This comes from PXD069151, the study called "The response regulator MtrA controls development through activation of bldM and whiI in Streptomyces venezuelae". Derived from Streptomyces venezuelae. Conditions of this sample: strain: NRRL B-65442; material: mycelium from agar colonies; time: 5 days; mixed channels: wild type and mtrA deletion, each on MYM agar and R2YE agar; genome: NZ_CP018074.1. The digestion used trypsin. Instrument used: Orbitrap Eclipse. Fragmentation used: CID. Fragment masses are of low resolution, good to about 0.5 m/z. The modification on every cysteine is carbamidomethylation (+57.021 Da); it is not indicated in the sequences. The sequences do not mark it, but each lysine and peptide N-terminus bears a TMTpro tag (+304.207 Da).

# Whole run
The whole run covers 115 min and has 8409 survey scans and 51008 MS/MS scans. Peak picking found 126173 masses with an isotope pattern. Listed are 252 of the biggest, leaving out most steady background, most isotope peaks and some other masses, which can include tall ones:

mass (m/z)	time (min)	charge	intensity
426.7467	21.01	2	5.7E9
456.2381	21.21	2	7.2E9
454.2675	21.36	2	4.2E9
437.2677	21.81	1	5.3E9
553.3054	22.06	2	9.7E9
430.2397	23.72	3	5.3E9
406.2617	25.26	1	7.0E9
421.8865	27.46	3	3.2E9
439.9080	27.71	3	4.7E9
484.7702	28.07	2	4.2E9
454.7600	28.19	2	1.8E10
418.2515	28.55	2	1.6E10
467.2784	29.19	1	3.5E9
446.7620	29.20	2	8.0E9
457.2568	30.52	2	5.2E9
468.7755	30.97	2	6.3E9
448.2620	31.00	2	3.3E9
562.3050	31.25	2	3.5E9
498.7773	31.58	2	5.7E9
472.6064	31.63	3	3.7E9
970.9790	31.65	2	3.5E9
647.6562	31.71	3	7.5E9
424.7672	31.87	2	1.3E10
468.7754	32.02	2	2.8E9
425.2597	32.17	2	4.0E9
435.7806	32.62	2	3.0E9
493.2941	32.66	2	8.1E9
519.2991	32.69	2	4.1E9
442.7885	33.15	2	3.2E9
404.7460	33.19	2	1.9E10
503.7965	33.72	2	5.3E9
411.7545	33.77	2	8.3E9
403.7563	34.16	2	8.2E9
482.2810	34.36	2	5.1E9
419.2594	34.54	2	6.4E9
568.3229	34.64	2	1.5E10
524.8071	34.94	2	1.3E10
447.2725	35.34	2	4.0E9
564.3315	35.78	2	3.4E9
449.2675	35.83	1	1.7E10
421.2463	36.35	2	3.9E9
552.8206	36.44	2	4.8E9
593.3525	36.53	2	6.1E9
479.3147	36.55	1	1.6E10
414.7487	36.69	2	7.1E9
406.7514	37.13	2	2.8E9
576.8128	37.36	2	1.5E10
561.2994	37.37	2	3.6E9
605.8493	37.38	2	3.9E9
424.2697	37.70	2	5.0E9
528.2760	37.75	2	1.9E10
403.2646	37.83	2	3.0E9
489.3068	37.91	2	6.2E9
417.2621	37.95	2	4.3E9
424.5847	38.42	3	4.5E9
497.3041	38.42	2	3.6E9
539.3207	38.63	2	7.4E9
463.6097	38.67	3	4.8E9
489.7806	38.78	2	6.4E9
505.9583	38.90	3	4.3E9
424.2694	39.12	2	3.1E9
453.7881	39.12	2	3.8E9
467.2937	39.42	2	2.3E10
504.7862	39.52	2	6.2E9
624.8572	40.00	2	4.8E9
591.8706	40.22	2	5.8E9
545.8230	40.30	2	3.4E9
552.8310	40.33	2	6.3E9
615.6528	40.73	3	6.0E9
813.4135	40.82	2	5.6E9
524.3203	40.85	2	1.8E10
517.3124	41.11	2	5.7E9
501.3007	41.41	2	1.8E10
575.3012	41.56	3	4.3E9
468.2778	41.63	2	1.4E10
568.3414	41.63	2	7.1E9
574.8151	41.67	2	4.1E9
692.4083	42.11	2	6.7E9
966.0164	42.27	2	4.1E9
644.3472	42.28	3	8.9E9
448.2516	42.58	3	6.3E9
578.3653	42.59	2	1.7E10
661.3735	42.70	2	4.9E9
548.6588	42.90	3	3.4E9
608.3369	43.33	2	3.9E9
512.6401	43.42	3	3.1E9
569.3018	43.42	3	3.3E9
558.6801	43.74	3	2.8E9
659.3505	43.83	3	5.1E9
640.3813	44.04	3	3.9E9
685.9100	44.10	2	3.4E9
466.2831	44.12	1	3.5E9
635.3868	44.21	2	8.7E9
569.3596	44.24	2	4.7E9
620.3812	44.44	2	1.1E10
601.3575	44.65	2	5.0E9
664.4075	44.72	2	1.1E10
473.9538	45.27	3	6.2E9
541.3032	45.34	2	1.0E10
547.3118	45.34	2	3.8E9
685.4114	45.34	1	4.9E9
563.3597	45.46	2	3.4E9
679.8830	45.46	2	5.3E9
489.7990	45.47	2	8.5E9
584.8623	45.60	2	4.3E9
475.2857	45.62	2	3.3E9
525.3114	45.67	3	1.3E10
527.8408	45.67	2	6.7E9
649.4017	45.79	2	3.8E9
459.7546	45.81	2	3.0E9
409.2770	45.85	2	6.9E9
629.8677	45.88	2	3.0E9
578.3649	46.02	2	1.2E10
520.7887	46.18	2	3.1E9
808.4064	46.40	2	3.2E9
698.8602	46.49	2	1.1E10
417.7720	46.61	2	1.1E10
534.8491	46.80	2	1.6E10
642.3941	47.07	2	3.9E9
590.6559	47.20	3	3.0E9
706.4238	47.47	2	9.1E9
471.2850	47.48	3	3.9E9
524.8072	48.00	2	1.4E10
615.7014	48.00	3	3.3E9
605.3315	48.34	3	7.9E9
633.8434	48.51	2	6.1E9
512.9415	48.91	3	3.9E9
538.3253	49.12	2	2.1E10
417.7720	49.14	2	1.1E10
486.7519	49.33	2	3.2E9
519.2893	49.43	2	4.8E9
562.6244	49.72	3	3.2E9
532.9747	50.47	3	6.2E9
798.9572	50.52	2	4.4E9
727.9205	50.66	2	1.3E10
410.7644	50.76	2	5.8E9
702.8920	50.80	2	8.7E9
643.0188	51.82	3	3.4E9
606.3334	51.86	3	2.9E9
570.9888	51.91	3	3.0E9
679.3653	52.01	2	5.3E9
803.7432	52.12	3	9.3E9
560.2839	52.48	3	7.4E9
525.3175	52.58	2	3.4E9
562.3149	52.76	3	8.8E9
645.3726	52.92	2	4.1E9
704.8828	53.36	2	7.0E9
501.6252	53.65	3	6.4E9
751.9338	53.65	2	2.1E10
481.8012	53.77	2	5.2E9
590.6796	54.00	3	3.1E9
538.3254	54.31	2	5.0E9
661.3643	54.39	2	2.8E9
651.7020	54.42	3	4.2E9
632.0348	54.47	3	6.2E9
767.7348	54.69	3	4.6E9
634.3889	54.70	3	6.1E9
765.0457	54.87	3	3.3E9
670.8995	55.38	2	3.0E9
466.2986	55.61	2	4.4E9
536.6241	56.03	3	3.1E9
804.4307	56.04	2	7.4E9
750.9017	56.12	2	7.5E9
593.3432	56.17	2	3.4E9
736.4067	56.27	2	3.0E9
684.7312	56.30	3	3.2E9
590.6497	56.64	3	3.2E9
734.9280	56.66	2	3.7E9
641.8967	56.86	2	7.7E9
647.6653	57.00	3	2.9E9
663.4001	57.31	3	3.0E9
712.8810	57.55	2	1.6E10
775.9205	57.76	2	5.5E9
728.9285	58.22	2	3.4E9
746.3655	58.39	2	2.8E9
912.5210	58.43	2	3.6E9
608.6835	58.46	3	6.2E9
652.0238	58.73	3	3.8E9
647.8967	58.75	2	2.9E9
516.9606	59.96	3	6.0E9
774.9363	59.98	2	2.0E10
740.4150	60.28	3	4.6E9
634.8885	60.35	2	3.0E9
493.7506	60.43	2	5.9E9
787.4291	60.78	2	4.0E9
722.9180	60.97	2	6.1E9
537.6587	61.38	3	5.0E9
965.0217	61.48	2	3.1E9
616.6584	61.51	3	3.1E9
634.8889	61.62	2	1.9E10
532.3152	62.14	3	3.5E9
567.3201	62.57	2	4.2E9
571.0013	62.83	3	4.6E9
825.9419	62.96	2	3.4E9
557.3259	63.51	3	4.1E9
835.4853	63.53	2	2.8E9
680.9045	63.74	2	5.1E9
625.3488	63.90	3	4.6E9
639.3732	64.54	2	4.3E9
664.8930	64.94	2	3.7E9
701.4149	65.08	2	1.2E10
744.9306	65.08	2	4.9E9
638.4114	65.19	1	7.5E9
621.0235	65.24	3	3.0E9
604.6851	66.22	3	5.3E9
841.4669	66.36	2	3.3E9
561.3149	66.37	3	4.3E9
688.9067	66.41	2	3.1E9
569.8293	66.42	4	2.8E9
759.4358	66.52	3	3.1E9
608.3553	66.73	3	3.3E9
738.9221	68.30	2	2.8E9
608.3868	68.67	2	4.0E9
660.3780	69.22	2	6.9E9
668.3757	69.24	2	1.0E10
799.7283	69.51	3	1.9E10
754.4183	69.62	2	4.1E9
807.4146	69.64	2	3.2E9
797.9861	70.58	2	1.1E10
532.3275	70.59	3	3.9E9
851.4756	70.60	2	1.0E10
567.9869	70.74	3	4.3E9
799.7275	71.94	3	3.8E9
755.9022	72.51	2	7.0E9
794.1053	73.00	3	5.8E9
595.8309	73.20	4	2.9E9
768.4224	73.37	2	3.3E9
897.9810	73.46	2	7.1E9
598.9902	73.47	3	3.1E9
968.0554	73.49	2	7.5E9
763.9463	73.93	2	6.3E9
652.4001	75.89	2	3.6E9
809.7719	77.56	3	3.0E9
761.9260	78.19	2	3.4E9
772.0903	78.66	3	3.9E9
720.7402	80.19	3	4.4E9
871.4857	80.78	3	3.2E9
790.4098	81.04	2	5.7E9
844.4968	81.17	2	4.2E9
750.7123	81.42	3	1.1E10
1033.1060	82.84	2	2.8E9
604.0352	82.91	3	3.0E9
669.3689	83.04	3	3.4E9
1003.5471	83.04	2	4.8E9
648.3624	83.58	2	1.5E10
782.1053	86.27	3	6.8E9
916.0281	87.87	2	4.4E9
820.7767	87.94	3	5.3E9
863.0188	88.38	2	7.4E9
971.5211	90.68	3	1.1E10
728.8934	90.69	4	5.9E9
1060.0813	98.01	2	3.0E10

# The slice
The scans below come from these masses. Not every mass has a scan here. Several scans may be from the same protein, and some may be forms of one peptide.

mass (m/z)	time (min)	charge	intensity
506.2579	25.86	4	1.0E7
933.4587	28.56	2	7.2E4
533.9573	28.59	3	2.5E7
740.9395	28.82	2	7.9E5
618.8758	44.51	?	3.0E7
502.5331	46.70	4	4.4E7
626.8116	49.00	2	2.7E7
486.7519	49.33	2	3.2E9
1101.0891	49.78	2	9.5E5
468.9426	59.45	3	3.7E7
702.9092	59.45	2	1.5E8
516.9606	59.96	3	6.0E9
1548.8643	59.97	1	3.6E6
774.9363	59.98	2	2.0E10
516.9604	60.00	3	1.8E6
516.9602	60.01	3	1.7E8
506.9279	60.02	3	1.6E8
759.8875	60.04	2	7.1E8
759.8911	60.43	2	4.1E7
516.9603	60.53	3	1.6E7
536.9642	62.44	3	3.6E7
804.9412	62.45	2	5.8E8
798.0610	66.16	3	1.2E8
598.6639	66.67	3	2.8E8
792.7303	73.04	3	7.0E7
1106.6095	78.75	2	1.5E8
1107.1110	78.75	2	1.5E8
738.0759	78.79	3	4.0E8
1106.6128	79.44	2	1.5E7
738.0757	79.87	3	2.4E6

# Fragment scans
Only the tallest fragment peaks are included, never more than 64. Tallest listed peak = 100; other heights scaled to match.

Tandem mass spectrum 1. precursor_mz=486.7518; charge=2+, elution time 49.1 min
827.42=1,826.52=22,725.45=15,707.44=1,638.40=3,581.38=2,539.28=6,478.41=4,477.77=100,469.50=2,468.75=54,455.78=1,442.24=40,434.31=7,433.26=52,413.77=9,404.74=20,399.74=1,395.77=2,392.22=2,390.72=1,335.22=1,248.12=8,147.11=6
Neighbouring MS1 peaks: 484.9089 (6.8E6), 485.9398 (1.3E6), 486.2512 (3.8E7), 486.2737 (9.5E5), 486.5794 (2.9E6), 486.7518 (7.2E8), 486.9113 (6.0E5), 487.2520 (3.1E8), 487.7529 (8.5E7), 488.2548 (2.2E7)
Peaks accounted for: y2 = 147.11; y3 = 248.12; b1 = 434.31; p-H2O++ = 477.77; y6 = 539.28; b2 = 581.38; b3 = 638.40; b4-H2O = 707.44; b4 = 725.45; b5 = 826.52; b5 isotope = 827.42
Interpretation: EFGSTGA
Confidence: near certain

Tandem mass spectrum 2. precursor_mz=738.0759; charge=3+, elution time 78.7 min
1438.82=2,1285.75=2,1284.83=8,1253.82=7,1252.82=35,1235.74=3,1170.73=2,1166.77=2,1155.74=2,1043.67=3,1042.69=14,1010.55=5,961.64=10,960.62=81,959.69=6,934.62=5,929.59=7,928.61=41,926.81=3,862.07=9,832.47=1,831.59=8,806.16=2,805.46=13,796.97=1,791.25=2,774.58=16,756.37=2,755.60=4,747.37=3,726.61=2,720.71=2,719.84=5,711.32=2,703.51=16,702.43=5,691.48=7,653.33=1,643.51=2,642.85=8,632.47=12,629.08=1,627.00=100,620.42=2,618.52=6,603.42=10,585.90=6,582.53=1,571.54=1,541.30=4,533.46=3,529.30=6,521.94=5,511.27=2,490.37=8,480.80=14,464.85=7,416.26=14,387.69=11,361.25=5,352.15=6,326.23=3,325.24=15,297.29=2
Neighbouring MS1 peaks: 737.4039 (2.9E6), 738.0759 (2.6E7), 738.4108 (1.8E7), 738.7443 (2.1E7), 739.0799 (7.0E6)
Peaks accounted for: y3 = 361.25; y7++ or b6++ = 416.26; y8++ = 464.85; b7++ = 480.80; y4 = 490.37; y9++ = 521.94; b2 = 533.46; b9++ = 585.90; y5 = 603.42; y11++ = 627.00; b3 = 632.47; y6 = 702.43; b4 = 703.51; y13++ = 719.84; y14++ = 755.60; b5 = 774.58; b13++ = 805.46; y7 or b6 = 831.59; b14++ = 862.07; b15++ = 926.81; y8 = 928.61; y8 isotope = 929.59; b7 = 960.62; b7 isotope = 961.64; y9 = 1042.69; y9 isotope = 1043.67; y10 = 1155.74; b9 = 1170.73; y11-NH3 = 1235.74; y11 = 1252.82; y11 isotope = 1253.82; b10 = 1284.83; b10 isotope = 1285.75; y13 = 1438.82
Interpretation: EVVAAGEPLNPEVIESVR
Confidence: near certain

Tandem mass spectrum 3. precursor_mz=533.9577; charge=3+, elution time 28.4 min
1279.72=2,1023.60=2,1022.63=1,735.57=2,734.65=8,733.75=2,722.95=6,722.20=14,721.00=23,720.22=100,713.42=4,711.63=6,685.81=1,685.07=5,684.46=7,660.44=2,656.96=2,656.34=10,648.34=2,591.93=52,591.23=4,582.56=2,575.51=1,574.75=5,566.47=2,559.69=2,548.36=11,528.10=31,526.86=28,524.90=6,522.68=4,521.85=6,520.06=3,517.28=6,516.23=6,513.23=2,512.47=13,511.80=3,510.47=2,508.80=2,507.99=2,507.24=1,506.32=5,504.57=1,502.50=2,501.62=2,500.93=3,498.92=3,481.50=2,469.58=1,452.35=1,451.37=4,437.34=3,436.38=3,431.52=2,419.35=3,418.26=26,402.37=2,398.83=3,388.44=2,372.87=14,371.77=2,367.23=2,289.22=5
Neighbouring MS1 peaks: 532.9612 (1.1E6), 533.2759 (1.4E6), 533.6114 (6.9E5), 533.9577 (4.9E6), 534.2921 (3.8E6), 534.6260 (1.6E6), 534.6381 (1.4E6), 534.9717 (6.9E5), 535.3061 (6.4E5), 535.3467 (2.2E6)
Peaks accounted for: no ion series assigned
Interpretation: no reliable match

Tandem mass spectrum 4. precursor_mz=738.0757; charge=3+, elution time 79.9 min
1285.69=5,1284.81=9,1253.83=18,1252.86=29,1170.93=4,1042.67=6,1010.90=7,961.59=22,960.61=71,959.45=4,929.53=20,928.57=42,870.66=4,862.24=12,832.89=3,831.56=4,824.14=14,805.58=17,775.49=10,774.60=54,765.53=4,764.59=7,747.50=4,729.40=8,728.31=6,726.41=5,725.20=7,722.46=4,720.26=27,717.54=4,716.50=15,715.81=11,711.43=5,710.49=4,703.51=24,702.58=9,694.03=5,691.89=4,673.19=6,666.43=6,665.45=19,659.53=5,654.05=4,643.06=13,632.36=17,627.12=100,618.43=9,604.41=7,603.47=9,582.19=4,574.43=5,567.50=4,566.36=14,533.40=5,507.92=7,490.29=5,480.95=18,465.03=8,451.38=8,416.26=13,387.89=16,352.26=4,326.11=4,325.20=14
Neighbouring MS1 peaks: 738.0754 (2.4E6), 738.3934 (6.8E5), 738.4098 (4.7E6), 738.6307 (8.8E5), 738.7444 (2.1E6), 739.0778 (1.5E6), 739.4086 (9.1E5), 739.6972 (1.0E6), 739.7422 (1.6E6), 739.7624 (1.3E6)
Same precursor as scan 2. Shared peaks include scan 2's y5, y6, y8, y8++, y9, y11, y11++ and y13++.
Peaks accounted for: b5++ = 387.89; y7++ or b6++ = 416.26; y8++ = 465.03; b7++ = 480.95; y4 = 490.29; b2 = 533.40; y5 = 603.47; y11++ = 627.12; b3 = 632.36; b10++ = 643.06; y6 = 702.58; b4 = 703.51; y13++ = 720.26; b5 = 774.60; b5 isotope = 775.49; b13++ = 805.58; b14++ = 862.24; y8 = 928.57; y8 isotope = 929.53; b7 = 960.61; b7 isotope = 961.59; y9 = 1042.67; b9 = 1170.93; y11 = 1252.86; y11 isotope = 1253.83; b10 = 1284.81; b10 isotope = 1285.69
Interpretation: EVVAAGEPLNPEVIESVR
Confidence: near certain

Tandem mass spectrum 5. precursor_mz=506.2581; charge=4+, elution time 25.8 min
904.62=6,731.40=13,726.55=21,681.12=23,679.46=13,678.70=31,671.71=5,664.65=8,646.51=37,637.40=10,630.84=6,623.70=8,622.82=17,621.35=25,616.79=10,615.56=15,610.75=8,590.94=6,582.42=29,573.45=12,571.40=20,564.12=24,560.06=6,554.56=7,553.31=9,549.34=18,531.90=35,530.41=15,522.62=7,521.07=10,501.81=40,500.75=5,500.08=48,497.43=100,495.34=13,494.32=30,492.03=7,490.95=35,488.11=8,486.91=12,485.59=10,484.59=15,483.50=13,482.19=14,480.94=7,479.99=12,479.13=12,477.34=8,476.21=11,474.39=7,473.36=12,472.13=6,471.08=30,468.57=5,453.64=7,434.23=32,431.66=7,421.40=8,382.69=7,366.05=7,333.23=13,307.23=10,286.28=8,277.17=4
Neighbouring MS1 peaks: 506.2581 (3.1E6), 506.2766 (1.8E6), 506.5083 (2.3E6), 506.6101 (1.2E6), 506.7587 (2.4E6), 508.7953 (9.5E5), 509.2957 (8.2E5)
Peaks accounted for: y5++ = 286.28; y3 = 333.23; y4 = 434.23; p-H2O++++ = 501.81; b7++ = 531.90; y5-H2O = 553.31; y5 = 571.40; b8-H2O++ = 573.45; b8++ = 582.42; b9-H2O++ = 637.40; b9++ = 646.51; b10++ = 726.55; y6 = 731.40
Interpretation: RSENATVTQCHTGTR
Confidence: near certain

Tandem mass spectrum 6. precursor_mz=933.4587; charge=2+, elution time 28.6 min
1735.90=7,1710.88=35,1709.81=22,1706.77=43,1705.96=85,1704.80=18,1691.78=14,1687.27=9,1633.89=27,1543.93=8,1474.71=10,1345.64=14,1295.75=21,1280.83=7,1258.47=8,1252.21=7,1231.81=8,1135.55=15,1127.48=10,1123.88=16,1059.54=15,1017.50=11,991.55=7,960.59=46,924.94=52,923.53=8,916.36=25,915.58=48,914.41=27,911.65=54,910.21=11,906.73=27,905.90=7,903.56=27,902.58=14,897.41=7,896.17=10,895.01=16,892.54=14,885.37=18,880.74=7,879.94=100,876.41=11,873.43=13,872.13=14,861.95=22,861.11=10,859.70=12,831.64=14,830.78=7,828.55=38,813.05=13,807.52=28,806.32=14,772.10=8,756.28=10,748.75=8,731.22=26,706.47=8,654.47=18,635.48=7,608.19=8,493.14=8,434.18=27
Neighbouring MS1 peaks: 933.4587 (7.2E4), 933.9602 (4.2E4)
Peaks accounted for: y4 = 434.18; b3 = 635.48; b4 = 706.47; y6 = 731.22; b5 = 807.52; y7 = 859.70; b6 = 906.73; p-H2O++ = 924.94; y8 = 960.59; y9 = 1059.54; b8 = 1135.55; y11 = 1231.81; b9 = 1295.75; y12 = 1345.64; y13 = 1474.71; b13 = 1691.78
Interpretation: SENATVTQCHTGTR
Confidence: near certain

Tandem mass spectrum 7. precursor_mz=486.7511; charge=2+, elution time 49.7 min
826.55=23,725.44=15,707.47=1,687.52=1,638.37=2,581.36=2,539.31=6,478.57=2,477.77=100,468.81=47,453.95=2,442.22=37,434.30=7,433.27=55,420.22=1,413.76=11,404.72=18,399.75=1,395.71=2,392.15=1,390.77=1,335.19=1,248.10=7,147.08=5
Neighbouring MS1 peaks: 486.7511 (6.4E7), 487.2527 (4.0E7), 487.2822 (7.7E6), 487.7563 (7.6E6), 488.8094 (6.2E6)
Same precursor as scan 1. Shared peaks include that scan's b1, b2, b3, b4, b5, y2, y3 and y6.
Peaks accounted for: y2 = 147.08; y3 = 248.10; b1 = 434.30; p-H2O++ = 477.77; y6 = 539.31; b2 = 581.36; b3 = 638.37; b4 = 725.44; b5 = 826.55
Interpretation: EFGSTGA
Confidence: near certain

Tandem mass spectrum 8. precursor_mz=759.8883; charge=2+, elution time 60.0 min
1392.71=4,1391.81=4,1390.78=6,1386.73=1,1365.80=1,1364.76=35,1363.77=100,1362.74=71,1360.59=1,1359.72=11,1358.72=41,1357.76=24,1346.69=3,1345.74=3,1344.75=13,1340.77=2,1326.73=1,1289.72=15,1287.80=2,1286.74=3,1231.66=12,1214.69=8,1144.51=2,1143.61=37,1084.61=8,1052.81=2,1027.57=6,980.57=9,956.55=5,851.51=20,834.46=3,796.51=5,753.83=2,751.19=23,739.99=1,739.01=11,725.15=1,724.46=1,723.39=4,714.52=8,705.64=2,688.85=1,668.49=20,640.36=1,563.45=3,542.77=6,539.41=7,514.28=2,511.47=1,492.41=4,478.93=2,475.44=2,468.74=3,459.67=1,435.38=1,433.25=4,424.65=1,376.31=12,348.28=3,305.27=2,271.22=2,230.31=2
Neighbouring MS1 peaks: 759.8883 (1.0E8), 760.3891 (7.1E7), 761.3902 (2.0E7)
Peaks accounted for: a1 = 348.28; b1 = 376.31; y3 = 435.38; y4 = 492.41; b2 = 539.41; y5 = 563.45; b3 = 668.49; y6 = 723.39; y6 isotope = 724.46; p-H2O++ = 751.19; b4 = 796.51; y7-NH3 = 834.46; y7 = 851.51; b5 = 956.55; y8 = 980.57; b6 = 1027.57; b7 = 1084.61; y9 = 1143.61; y9 isotope = 1144.51; b8-NH3 = 1214.69; b8 = 1231.66; b9-H2O = 1326.73; b9 = 1344.75; b9 isotope = 1345.74
Interpretation: AYEQCAGFLR
Confidence: near certain

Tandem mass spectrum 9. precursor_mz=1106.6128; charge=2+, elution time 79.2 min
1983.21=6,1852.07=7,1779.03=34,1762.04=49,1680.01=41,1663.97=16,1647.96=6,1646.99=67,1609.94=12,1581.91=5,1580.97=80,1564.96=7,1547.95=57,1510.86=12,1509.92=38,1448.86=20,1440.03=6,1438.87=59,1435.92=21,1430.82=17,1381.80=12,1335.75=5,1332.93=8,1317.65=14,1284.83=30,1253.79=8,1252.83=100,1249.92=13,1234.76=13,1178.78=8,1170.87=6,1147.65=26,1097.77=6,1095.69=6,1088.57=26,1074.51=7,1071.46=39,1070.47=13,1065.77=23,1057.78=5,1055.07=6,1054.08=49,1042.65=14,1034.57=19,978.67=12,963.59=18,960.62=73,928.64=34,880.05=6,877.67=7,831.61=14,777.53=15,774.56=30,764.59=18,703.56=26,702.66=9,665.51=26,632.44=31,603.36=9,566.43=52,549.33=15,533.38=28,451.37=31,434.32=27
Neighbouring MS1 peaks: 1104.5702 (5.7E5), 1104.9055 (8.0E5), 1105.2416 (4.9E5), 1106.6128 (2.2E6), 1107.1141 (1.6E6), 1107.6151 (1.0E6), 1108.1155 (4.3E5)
The same neutral mass as scan 2, in a different charge state. The peaks in common include that scan's b9, b10, y5, y6, y8, y9, y11 and y13.
Peaks accounted for: b1 = 434.32; b2 = 533.38; y5 = 603.36; b3 = 632.44; y6 = 702.66; b4 = 703.56; b5 = 774.56; y7 or b6 = 831.61; y8 = 928.64; b7 = 960.62; y9 = 1042.65; b8 = 1057.78; p-H2O++ = 1097.77; b9 = 1170.87; y11-H2O = 1234.76; y11 = 1252.83; y11 isotope = 1253.79; b10 = 1284.83; y12 = 1381.80; y13 = 1438.87; y13 isotope = 1440.03; y14 = 1509.92; y15 = 1580.97; y15 isotope = 1581.91; b13 = 1609.94; y16 = 1680.01; y17-NH3 = 1762.04; y17 = 1779.03; b15 = 1852.07
Interpretation: EVVAAGEPLNPEVIESVR
Confidence: near certain

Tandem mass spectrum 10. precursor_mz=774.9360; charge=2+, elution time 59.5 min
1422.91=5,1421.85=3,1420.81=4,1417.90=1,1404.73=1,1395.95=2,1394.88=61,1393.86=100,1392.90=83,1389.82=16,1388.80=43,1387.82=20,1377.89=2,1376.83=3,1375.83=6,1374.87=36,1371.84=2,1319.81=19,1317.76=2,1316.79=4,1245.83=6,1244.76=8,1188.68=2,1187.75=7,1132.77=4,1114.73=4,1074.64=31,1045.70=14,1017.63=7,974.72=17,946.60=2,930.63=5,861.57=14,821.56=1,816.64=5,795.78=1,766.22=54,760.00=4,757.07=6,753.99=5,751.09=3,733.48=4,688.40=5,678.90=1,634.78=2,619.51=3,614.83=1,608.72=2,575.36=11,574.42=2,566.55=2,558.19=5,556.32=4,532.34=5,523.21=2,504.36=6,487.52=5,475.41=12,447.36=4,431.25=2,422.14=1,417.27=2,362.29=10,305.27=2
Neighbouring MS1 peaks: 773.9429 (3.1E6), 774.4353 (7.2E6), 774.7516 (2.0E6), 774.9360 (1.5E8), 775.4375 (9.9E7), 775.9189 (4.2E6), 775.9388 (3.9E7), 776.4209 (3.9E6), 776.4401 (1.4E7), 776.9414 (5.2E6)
Peaks accounted for: b1 = 362.29; a2 = 447.36; b2 = 475.41; b3 = 532.34; y5 = 575.36; b4 = 619.51; y6 = 688.40; b5 = 733.48; p-H2O++ = 766.22; y7 = 816.64; b6 = 861.57; y8 = 930.63; b7 = 974.72; y9 = 1017.63; b8 = 1045.70; y10 = 1074.64; b9-H2O = 1114.73; b9 = 1132.77; y11 = 1187.75; y11 isotope = 1188.68; b10 = 1245.83; b11 = 1374.87; b11 isotope = 1375.83
Interpretation: GLGSNQIASLER
Confidence: near certain

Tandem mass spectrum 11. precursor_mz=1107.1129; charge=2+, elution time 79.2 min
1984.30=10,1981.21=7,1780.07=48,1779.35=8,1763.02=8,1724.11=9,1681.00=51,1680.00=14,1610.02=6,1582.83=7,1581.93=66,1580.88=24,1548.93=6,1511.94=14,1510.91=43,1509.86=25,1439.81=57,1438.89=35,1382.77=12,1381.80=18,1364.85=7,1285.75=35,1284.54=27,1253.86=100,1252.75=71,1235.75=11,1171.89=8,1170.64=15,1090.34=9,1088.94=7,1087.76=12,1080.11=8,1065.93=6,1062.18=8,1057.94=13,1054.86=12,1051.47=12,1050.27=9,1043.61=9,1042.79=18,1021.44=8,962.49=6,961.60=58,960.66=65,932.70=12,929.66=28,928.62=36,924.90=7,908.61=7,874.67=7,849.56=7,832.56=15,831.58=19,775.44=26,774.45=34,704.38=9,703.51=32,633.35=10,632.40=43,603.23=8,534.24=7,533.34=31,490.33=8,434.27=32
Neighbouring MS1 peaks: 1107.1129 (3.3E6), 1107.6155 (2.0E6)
Peaks accounted for: b1 = 434.27; y4 = 490.33; b2 = 533.34; b2 isotope = 534.24; y5 = 603.23; b3 = 632.40; b3 isotope = 633.35; b4 = 703.51; b4 isotope = 704.38; b5 = 774.45; b6 or y7 = 831.58; y8 = 928.62; a7 = 932.70; b7 = 960.66; y9 = 1042.79; y9 isotope = 1043.61; b9 = 1170.64; y11-NH3 = 1235.75; y11 = 1252.75; y12 or b11 = 1381.80; y13 = 1438.89; y14 = 1509.86; b12 = 1510.91; b12 isotope = 1511.94; y15 = 1580.88; b13 = 1610.02; y16 = 1680.00
Interpretation: EVVAAGEPLNPEVIESVR selected as M+1
Confidence: near certain

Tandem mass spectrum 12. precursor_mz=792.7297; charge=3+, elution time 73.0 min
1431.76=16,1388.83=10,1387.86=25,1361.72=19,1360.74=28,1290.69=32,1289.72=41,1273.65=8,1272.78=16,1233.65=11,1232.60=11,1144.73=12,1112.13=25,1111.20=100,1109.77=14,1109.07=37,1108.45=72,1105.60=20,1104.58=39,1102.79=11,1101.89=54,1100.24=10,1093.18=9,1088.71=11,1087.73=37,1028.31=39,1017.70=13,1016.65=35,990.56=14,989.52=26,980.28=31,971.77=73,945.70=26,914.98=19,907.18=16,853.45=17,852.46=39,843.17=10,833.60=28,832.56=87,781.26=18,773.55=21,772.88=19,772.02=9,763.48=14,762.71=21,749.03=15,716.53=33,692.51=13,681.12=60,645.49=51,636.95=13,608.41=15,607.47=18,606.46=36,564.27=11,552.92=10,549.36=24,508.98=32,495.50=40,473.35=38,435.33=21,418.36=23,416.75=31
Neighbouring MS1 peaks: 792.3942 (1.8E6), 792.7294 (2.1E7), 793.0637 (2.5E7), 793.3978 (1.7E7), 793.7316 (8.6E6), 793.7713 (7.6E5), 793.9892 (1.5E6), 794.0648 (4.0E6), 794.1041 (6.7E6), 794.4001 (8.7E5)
Peaks accounted for: b1 = 418.36; y3 = 435.33; y7++ = 495.50; b2 = 549.36; y8++ or y14-H2O+++ = 552.92; b3 = 606.46; b3 isotope = 607.47; y10++ = 645.49; y11++ = 681.12; y5 = 692.51; y12++ = 716.53; y13++ = 772.88; b5 = 832.56; b5 isotope = 833.60; b13++ = 843.17; y6 = 852.46; y6 isotope = 853.45; b14++ = 907.18; b6 = 945.70; b15++ = 971.77; y17++ = 980.28; y7 = 989.52; y7 isotope = 990.56; b7 = 1016.65; b7 isotope = 1017.70; b16++ = 1028.31; b8 = 1087.73; b8 isotope = 1088.71; b17++ = 1101.89; y8 = 1104.58; y8 isotope = 1105.60; b9 = 1144.73; y9 = 1232.60; b10 = 1272.78; b10 isotope = 1273.65; y10 = 1289.72; y10 isotope = 1290.69; y11 = 1360.74; y11 isotope = 1361.72; b11 = 1387.86; b11 isotope = 1388.83; y12 = 1431.76
Interpretation: LMGPELAAGQDHCQELFR
Confidence: near certain

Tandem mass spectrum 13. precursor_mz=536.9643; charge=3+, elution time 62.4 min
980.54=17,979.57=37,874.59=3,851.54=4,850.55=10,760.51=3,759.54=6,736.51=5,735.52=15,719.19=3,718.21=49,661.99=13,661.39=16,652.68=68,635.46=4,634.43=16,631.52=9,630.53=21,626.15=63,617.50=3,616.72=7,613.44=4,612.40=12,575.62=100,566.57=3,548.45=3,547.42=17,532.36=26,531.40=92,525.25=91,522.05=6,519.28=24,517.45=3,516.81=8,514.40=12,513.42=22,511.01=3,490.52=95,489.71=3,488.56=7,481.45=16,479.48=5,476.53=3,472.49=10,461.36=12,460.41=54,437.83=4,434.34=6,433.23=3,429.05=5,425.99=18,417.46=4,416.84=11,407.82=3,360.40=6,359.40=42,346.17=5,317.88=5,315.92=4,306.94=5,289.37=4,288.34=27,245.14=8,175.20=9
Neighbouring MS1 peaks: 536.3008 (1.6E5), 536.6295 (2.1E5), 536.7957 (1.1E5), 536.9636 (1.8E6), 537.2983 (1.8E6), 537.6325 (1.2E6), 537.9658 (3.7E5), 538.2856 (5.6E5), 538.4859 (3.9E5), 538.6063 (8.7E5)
Peaks accounted for: y1 = 175.20; y2 = 288.34; y6++ = 315.92; y3 = 359.40; y3 isotope = 360.40; b5++ = 425.99; b1 = 434.34; y8++ = 437.83; y4 = 460.41; y4 isotope = 461.36; b6-H2O++ = 481.45; y9++ = 488.56; b6++ = 490.52; y5-H2O = 513.42; y5 = 531.40; y5 isotope = 532.36; b2 = 547.42; b2 isotope = 548.45; b8++ = 575.62; b9++ = 626.15; y6 = 630.53; y6 isotope = 631.52; b3 = 634.43; b3 isotope = 635.46; b10-H2O++ = 652.68; b10++ = 661.39; b11++ = 718.21; b4 = 735.52; b4 isotope = 736.51; y7 = 759.54; y7 isotope = 760.51; b5 = 850.55; b5 isotope = 851.54; y8 = 874.59; b6 = 979.57; b6 isotope = 980.54
Interpretation: EISTDEVATAIR
Confidence: near certain

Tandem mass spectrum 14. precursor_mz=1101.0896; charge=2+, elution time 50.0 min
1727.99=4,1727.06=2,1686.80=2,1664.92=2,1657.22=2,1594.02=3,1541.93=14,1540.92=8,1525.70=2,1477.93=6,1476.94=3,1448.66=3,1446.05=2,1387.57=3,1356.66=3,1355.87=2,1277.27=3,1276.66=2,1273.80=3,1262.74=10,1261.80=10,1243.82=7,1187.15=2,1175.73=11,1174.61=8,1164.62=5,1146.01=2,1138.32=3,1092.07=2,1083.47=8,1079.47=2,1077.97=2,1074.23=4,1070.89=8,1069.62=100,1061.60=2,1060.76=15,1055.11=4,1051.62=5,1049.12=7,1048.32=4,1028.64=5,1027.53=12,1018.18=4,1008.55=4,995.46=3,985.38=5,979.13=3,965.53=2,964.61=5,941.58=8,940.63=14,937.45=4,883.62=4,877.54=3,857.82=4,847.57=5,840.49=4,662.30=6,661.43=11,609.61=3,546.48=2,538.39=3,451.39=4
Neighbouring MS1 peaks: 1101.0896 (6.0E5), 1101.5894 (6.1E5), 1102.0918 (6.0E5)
Peaks accounted for: y1 = 451.39; y2 = 538.39; b3 = 546.48; y3 = 609.61; b4 = 661.43; b4 isotope = 662.30; y6 = 940.63; y6 isotope = 941.58; y7 = 1027.53; y7 isotope = 1028.64; b9 = 1174.61; b10-H2O = 1243.82; b10 = 1261.80; y10 = 1355.87; y12 = 1540.92; y14 = 1727.06
Interpretation: AVADGQSQISPSM(+15.99)ASK
Confidence: near certain

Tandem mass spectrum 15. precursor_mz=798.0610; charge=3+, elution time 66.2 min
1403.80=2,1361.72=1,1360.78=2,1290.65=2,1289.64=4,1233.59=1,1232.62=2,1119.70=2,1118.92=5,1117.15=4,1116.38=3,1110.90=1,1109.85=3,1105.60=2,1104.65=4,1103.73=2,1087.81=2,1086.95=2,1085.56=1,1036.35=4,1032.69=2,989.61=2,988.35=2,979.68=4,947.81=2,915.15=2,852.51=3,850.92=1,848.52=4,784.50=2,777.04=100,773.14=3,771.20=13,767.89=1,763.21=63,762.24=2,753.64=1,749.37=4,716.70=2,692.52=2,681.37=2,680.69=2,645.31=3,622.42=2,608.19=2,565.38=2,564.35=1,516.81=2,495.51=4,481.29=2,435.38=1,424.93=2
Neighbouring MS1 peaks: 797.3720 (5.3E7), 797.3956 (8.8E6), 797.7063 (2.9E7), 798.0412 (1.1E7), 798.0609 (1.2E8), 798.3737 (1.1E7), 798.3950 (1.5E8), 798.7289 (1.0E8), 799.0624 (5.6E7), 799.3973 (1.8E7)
Relative to scan 12, this peptide measures about 15.99 Da heavier. Shared peaks include that scan's y6, y7, y7++, y8, y9, y10, y11 and y13++. Moved by the same mass, divided by the ion's charge: scan 12's b2 to 565.38, b3 to 622.42, b5 to 848.52, b11 to 1403.80, b16++ to 1036.35.
Peaks accounted for: y7++ = 495.51; b2 = 565.38; b3 = 622.42; y5 = 692.52; b12++ = 771.20; y13++ = 773.14; b5 = 848.52; y6 = 852.51; y7 = 989.61; b16++ = 1036.35; y8 = 1104.65; y8 isotope = 1105.60; b17++ = 1109.85; y9 = 1232.62; y9 isotope = 1233.59; y10 = 1289.64; y10 isotope = 1290.65; y11 = 1360.78; y11 isotope = 1361.72; b11 = 1403.80
Interpretation: LM(+15.99)GPELAAGQDHCQELFR
Confidence: near certain

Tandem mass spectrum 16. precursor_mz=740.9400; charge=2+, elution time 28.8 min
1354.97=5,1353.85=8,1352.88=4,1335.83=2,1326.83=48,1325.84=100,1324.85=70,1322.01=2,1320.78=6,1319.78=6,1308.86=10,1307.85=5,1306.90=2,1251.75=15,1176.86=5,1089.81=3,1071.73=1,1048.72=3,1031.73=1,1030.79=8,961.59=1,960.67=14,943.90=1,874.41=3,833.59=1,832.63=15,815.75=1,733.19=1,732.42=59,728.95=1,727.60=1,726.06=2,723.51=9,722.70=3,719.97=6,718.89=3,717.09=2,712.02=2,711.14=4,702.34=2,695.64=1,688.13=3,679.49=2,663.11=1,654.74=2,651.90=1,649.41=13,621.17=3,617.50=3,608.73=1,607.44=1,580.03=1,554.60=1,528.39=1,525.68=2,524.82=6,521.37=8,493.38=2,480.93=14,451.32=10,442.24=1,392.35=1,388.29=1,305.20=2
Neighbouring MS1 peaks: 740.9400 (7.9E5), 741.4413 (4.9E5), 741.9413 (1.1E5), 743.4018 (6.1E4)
Peaks accounted for: y1 = 451.32; y5++ = 480.93; b2 = 521.37; b3 = 649.41; p-H2O++ = 732.42; y4 = 832.63; y4 isotope = 833.59; b5 = 874.41; y5 = 960.67; y5 isotope = 961.59; b6 = 1030.79; b6 isotope = 1031.73; y6 = 1089.81
Interpretation: SEQPQRK
Confidence: toss-up

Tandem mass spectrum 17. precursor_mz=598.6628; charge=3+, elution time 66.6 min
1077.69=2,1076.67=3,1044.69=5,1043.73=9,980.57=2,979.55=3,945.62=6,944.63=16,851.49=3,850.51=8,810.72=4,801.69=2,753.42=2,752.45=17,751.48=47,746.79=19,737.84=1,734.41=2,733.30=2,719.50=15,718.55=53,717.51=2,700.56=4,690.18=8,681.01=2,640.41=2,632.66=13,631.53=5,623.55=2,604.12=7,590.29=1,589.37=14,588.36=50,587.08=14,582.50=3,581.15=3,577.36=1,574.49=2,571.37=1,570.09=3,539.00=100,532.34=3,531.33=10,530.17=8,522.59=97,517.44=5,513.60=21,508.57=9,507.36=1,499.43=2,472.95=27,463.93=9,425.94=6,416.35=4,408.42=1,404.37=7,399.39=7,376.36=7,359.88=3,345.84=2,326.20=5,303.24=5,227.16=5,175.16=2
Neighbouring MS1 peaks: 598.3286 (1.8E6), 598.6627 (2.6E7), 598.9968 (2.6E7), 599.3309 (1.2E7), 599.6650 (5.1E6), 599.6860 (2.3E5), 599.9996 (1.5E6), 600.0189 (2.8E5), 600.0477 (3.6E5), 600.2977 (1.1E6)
Peaks accounted for: y1 = 175.16; y2 = 303.24; b1 = 404.37; y3 = 416.35; y7++ = 425.94; b7-H2O++ = 463.93; b7++ = 472.95; b8-H2O++ = 513.60; b2 = 517.44; b8++ = 522.59; y9-H2O++ or y9-NH3++ = 530.17; y4 = 531.33; y4 isotope = 532.34; y9++ = 539.00; b3 = 574.49; y10++ = 582.50; y5 = 588.36; y5 isotope = 589.37; b9++ = 604.12; b10-H2O++ = 623.55; b4 = 631.53; b10++ = 632.66; b11-H2O++ = 681.01; b11++ = 690.18; b5-H2O = 700.56; b5 = 718.55; b5 isotope = 719.50; b12++ = 746.79; y6 = 751.48; y6 isotope = 752.45; b13-H2O++ = 801.69; b13++ = 810.72; y7 = 850.51; y7 isotope = 851.49; b7 = 944.63; b7 isotope = 945.62; y8 = 979.55; y8 isotope = 980.57; b8 = 1043.73; b8 isotope = 1044.69; y9 = 1076.67; y9 isotope = 1077.69
Interpretation: VLGGSPEVYGDIQR
Confidence: near certain

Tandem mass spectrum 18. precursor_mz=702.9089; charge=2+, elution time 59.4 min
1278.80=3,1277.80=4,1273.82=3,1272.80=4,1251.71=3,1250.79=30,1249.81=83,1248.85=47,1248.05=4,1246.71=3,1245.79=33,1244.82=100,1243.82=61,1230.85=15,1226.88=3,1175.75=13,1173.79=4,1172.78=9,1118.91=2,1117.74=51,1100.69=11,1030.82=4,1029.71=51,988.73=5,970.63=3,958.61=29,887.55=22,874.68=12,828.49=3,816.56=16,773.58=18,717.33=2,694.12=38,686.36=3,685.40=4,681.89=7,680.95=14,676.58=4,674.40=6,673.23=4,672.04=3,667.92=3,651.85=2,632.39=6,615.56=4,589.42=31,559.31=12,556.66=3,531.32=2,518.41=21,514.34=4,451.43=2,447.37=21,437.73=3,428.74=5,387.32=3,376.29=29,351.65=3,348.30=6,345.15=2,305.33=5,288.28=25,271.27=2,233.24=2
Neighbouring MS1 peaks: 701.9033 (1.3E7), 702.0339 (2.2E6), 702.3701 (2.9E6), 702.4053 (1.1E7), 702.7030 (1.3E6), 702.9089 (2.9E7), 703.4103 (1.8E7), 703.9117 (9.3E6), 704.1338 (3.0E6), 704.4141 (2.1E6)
Peaks accounted for: y2-NH3 = 271.27; y2 = 288.28; a1 = 348.30; b1 = 376.29; b2 = 447.37; y4-NH3 = 514.34; b3 = 518.41; y4 = 531.32; b4 = 589.42; y5 = 632.39; y6-H2O = 685.40; p-H2O++ = 694.12; b6 = 773.58; y7 = 816.56; b7 = 874.68; y8 = 887.55; y9 = 958.61; b8-H2O = 970.63; b8 = 988.73; y10 = 1029.71; y10 isotope = 1030.82; b9-NH3 = 1100.69; b9 = 1117.74; b9 isotope = 1118.91; b10 = 1230.85
Interpretation: AAAALATNELR
Confidence: near certain

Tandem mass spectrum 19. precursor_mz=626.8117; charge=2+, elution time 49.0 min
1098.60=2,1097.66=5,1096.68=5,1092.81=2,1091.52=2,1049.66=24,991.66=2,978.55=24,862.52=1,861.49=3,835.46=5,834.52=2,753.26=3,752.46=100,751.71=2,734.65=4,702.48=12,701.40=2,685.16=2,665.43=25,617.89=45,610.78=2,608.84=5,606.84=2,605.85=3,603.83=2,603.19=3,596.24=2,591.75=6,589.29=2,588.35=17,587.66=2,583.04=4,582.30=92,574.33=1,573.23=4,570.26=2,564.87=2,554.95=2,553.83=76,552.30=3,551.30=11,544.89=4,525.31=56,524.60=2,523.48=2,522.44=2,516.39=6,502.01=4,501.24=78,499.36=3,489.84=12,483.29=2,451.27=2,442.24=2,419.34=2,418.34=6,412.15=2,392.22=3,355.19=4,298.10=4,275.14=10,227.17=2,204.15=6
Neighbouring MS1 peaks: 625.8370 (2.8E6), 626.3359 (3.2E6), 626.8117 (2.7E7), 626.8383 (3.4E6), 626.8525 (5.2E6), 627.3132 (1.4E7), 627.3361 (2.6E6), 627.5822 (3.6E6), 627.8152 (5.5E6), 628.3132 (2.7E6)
Peaks accounted for: no ion series assigned
Interpretation: unknown

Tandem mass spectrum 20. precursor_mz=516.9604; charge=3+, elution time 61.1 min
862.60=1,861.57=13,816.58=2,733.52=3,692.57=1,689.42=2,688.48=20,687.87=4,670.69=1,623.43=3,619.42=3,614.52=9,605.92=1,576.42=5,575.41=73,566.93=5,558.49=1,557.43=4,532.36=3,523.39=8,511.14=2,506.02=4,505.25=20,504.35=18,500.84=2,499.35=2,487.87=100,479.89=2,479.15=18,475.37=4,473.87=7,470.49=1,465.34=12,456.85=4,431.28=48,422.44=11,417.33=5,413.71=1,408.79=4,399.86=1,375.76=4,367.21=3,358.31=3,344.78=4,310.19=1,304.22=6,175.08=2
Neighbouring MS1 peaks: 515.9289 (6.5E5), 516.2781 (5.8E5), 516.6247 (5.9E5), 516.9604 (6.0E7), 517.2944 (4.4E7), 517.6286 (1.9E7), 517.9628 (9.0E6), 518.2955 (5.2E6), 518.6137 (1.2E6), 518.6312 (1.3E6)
Same neutral mass as scan 10, in a different charge state, but 2 min later. Recurring here: that scan's b2, b3, b4, b5, b6, y5, y6 and y7.
Peaks accounted for: y2 = 304.22; y6++ = 344.78; y7++ = 408.79; y3 = 417.33; b6-H2O++ = 422.44; b6++ = 431.28; y8-H2O++ = 456.85; b2 = 475.37; b7-H2O++ = 479.15; b7++ = 487.87; y4 = 504.35; b8++ = 523.39; b3 = 532.36; y5-H2O = 557.43; y5-H2O isotope = 558.49; b9++ = 566.93; y5 = 575.41; y5 isotope = 576.42; b10-H2O++ = 614.52; b4 = 619.42; b10++ = 623.43; b11++ = 687.87; y6 = 688.48; y6 isotope = 689.42; b5 = 733.52; y7 = 816.58; b6 = 861.57; b6 isotope = 862.60
Interpretation: GLGSNQIASLER
Confidence: near certain

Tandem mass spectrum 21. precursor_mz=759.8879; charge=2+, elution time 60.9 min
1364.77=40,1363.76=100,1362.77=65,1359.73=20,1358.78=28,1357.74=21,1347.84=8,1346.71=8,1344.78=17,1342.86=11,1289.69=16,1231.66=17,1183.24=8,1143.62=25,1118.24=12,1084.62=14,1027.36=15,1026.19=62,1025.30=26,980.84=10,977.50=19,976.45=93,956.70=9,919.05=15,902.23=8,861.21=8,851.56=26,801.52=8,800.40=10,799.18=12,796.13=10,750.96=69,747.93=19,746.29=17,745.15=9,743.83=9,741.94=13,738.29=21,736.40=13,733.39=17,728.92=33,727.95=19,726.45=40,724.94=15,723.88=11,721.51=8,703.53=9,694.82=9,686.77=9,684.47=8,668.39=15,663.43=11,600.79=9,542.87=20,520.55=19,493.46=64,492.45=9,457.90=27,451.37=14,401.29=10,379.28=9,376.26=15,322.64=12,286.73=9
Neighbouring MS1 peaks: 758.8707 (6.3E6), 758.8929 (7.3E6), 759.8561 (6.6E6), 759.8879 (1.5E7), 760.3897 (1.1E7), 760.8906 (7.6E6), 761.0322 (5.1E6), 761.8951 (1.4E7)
Same precursor as scan 8. Shared peaks include scan 8's b3, b5, b7, b8, b9, y4, y7 and y9.
Peaks accounted for: b1 = 376.26; y4 = 492.45; b3 = 668.39; p-H2O++ = 750.96; y7 = 851.56; b5 = 956.70; b7 = 1084.62; y9 = 1143.62; b8 = 1231.66; b9 = 1344.78
Interpretation: AYEQCAGFLR
Confidence: very likely

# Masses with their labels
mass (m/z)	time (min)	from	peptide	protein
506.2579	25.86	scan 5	RSENATVTQCHTGTR	folD
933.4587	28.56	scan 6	SENATVTQCHTGTR	folD
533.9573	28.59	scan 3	unassigned	-
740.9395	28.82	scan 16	SEQPQRK (uncertain)	CbxX/CfqX (A0A5P2CCC3), if the peptide is right
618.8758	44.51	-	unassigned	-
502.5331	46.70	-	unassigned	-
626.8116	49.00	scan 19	unassigned	-
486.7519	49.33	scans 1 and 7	EFGSTGA	30S ribosomal protein S13 (A0A5P2DG57)
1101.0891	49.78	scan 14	AVADGQSQISPSM(+15.99)ASK	DNA-binding response regulator (A0A5P2AW80)
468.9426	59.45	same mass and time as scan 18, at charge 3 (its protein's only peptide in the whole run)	AAAALATNELR	Adenylosuccinate lyase (A0A5P2AL69) (rests on one peptide)
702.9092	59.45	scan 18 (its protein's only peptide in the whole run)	AAAALATNELR	Adenylosuccinate lyase (A0A5P2AL69) (rests on one peptide)
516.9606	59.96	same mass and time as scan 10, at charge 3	GLGSNQIASLER	30S ribosomal protein S13 (A0A5P2DG57)
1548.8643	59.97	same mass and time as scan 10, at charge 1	GLGSNQIASLER	30S ribosomal protein S13 (A0A5P2DG57)
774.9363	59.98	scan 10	GLGSNQIASLER	30S ribosomal protein S13 (A0A5P2DG57)
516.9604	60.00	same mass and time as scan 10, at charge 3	GLGSNQIASLER	30S ribosomal protein S13 (A0A5P2DG57)
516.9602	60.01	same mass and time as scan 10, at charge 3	GLGSNQIASLER	30S ribosomal protein S13 (A0A5P2DG57)
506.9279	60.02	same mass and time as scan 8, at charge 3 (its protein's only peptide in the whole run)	AYEQCAGFLR	RNA-binding transcriptional accessory protein (A0A5P2AKX0) (rests on one peptide)
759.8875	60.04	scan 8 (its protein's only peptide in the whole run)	AYEQCAGFLR	RNA-binding transcriptional accessory protein (A0A5P2AKX0) (rests on one peptide)
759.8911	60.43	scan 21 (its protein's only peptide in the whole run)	AYEQCAGFLR	RNA-binding transcriptional accessory protein (A0A5P2AKX0) (rests on one peptide)
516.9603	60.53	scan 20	GLGSNQIASLER	30S ribosomal protein S13 (A0A5P2DG57)
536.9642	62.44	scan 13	EISTDEVATAIR	DNA-binding response regulator (A0A5P2AW80)
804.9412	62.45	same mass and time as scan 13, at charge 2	EISTDEVATAIR	DNA-binding response regulator (A0A5P2AW80)
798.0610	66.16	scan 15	LM(+15.99)GPELAAGQDHCQELFR	papC
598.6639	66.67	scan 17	VLGGSPEVYGDIQR	papC
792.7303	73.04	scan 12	LMGPELAAGQDHCQELFR	papC
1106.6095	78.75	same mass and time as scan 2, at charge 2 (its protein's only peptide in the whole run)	EVVAAGEPLNPEVIESVR	AMP-dependent synthetase (A0A5P2AQE1) (rests on one peptide)
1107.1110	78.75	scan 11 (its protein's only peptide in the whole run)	EVVAAGEPLNPEVIESVR selected as M+1	AMP-dependent synthetase (A0A5P2AQE1) (rests on one peptide)
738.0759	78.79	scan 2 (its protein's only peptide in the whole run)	EVVAAGEPLNPEVIESVR	AMP-dependent synthetase (A0A5P2AQE1) (rests on one peptide)
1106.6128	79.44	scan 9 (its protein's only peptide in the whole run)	EVVAAGEPLNPEVIESVR	AMP-dependent synthetase (A0A5P2AQE1) (rests on one peptide)
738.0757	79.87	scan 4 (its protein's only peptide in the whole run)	EVVAAGEPLNPEVIESVR	AMP-dependent synthetase (A0A5P2AQE1) (rests on one peptide)

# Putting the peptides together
- Scans 1, 7, 10 and 20: 2 peptides of 30S ribosomal protein S13 (DEJ51_05480, A0A5P2DG57). These scans cover residues 89-107 of its 107 residues.
- Scans 5 and 6: 2 peptides of Bifunctional protein FolD (folD, A0A5P2AQG5). These scans cover residues 181-195 of its 286 residues.
- Scans 12, 15 and 17: 2 peptides of 4-amino-4-deoxyprephenate dehydrogenase (papC, Q6L8Q4). These scans cover residues 218-231 and 292-309 of its 322 residues.
- Scans 13 and 14: 2 peptides of DNA-binding response regulator (DEJ46_24590, A0A5P2AW80). These scans cover residues 142-169 of its 255 residues.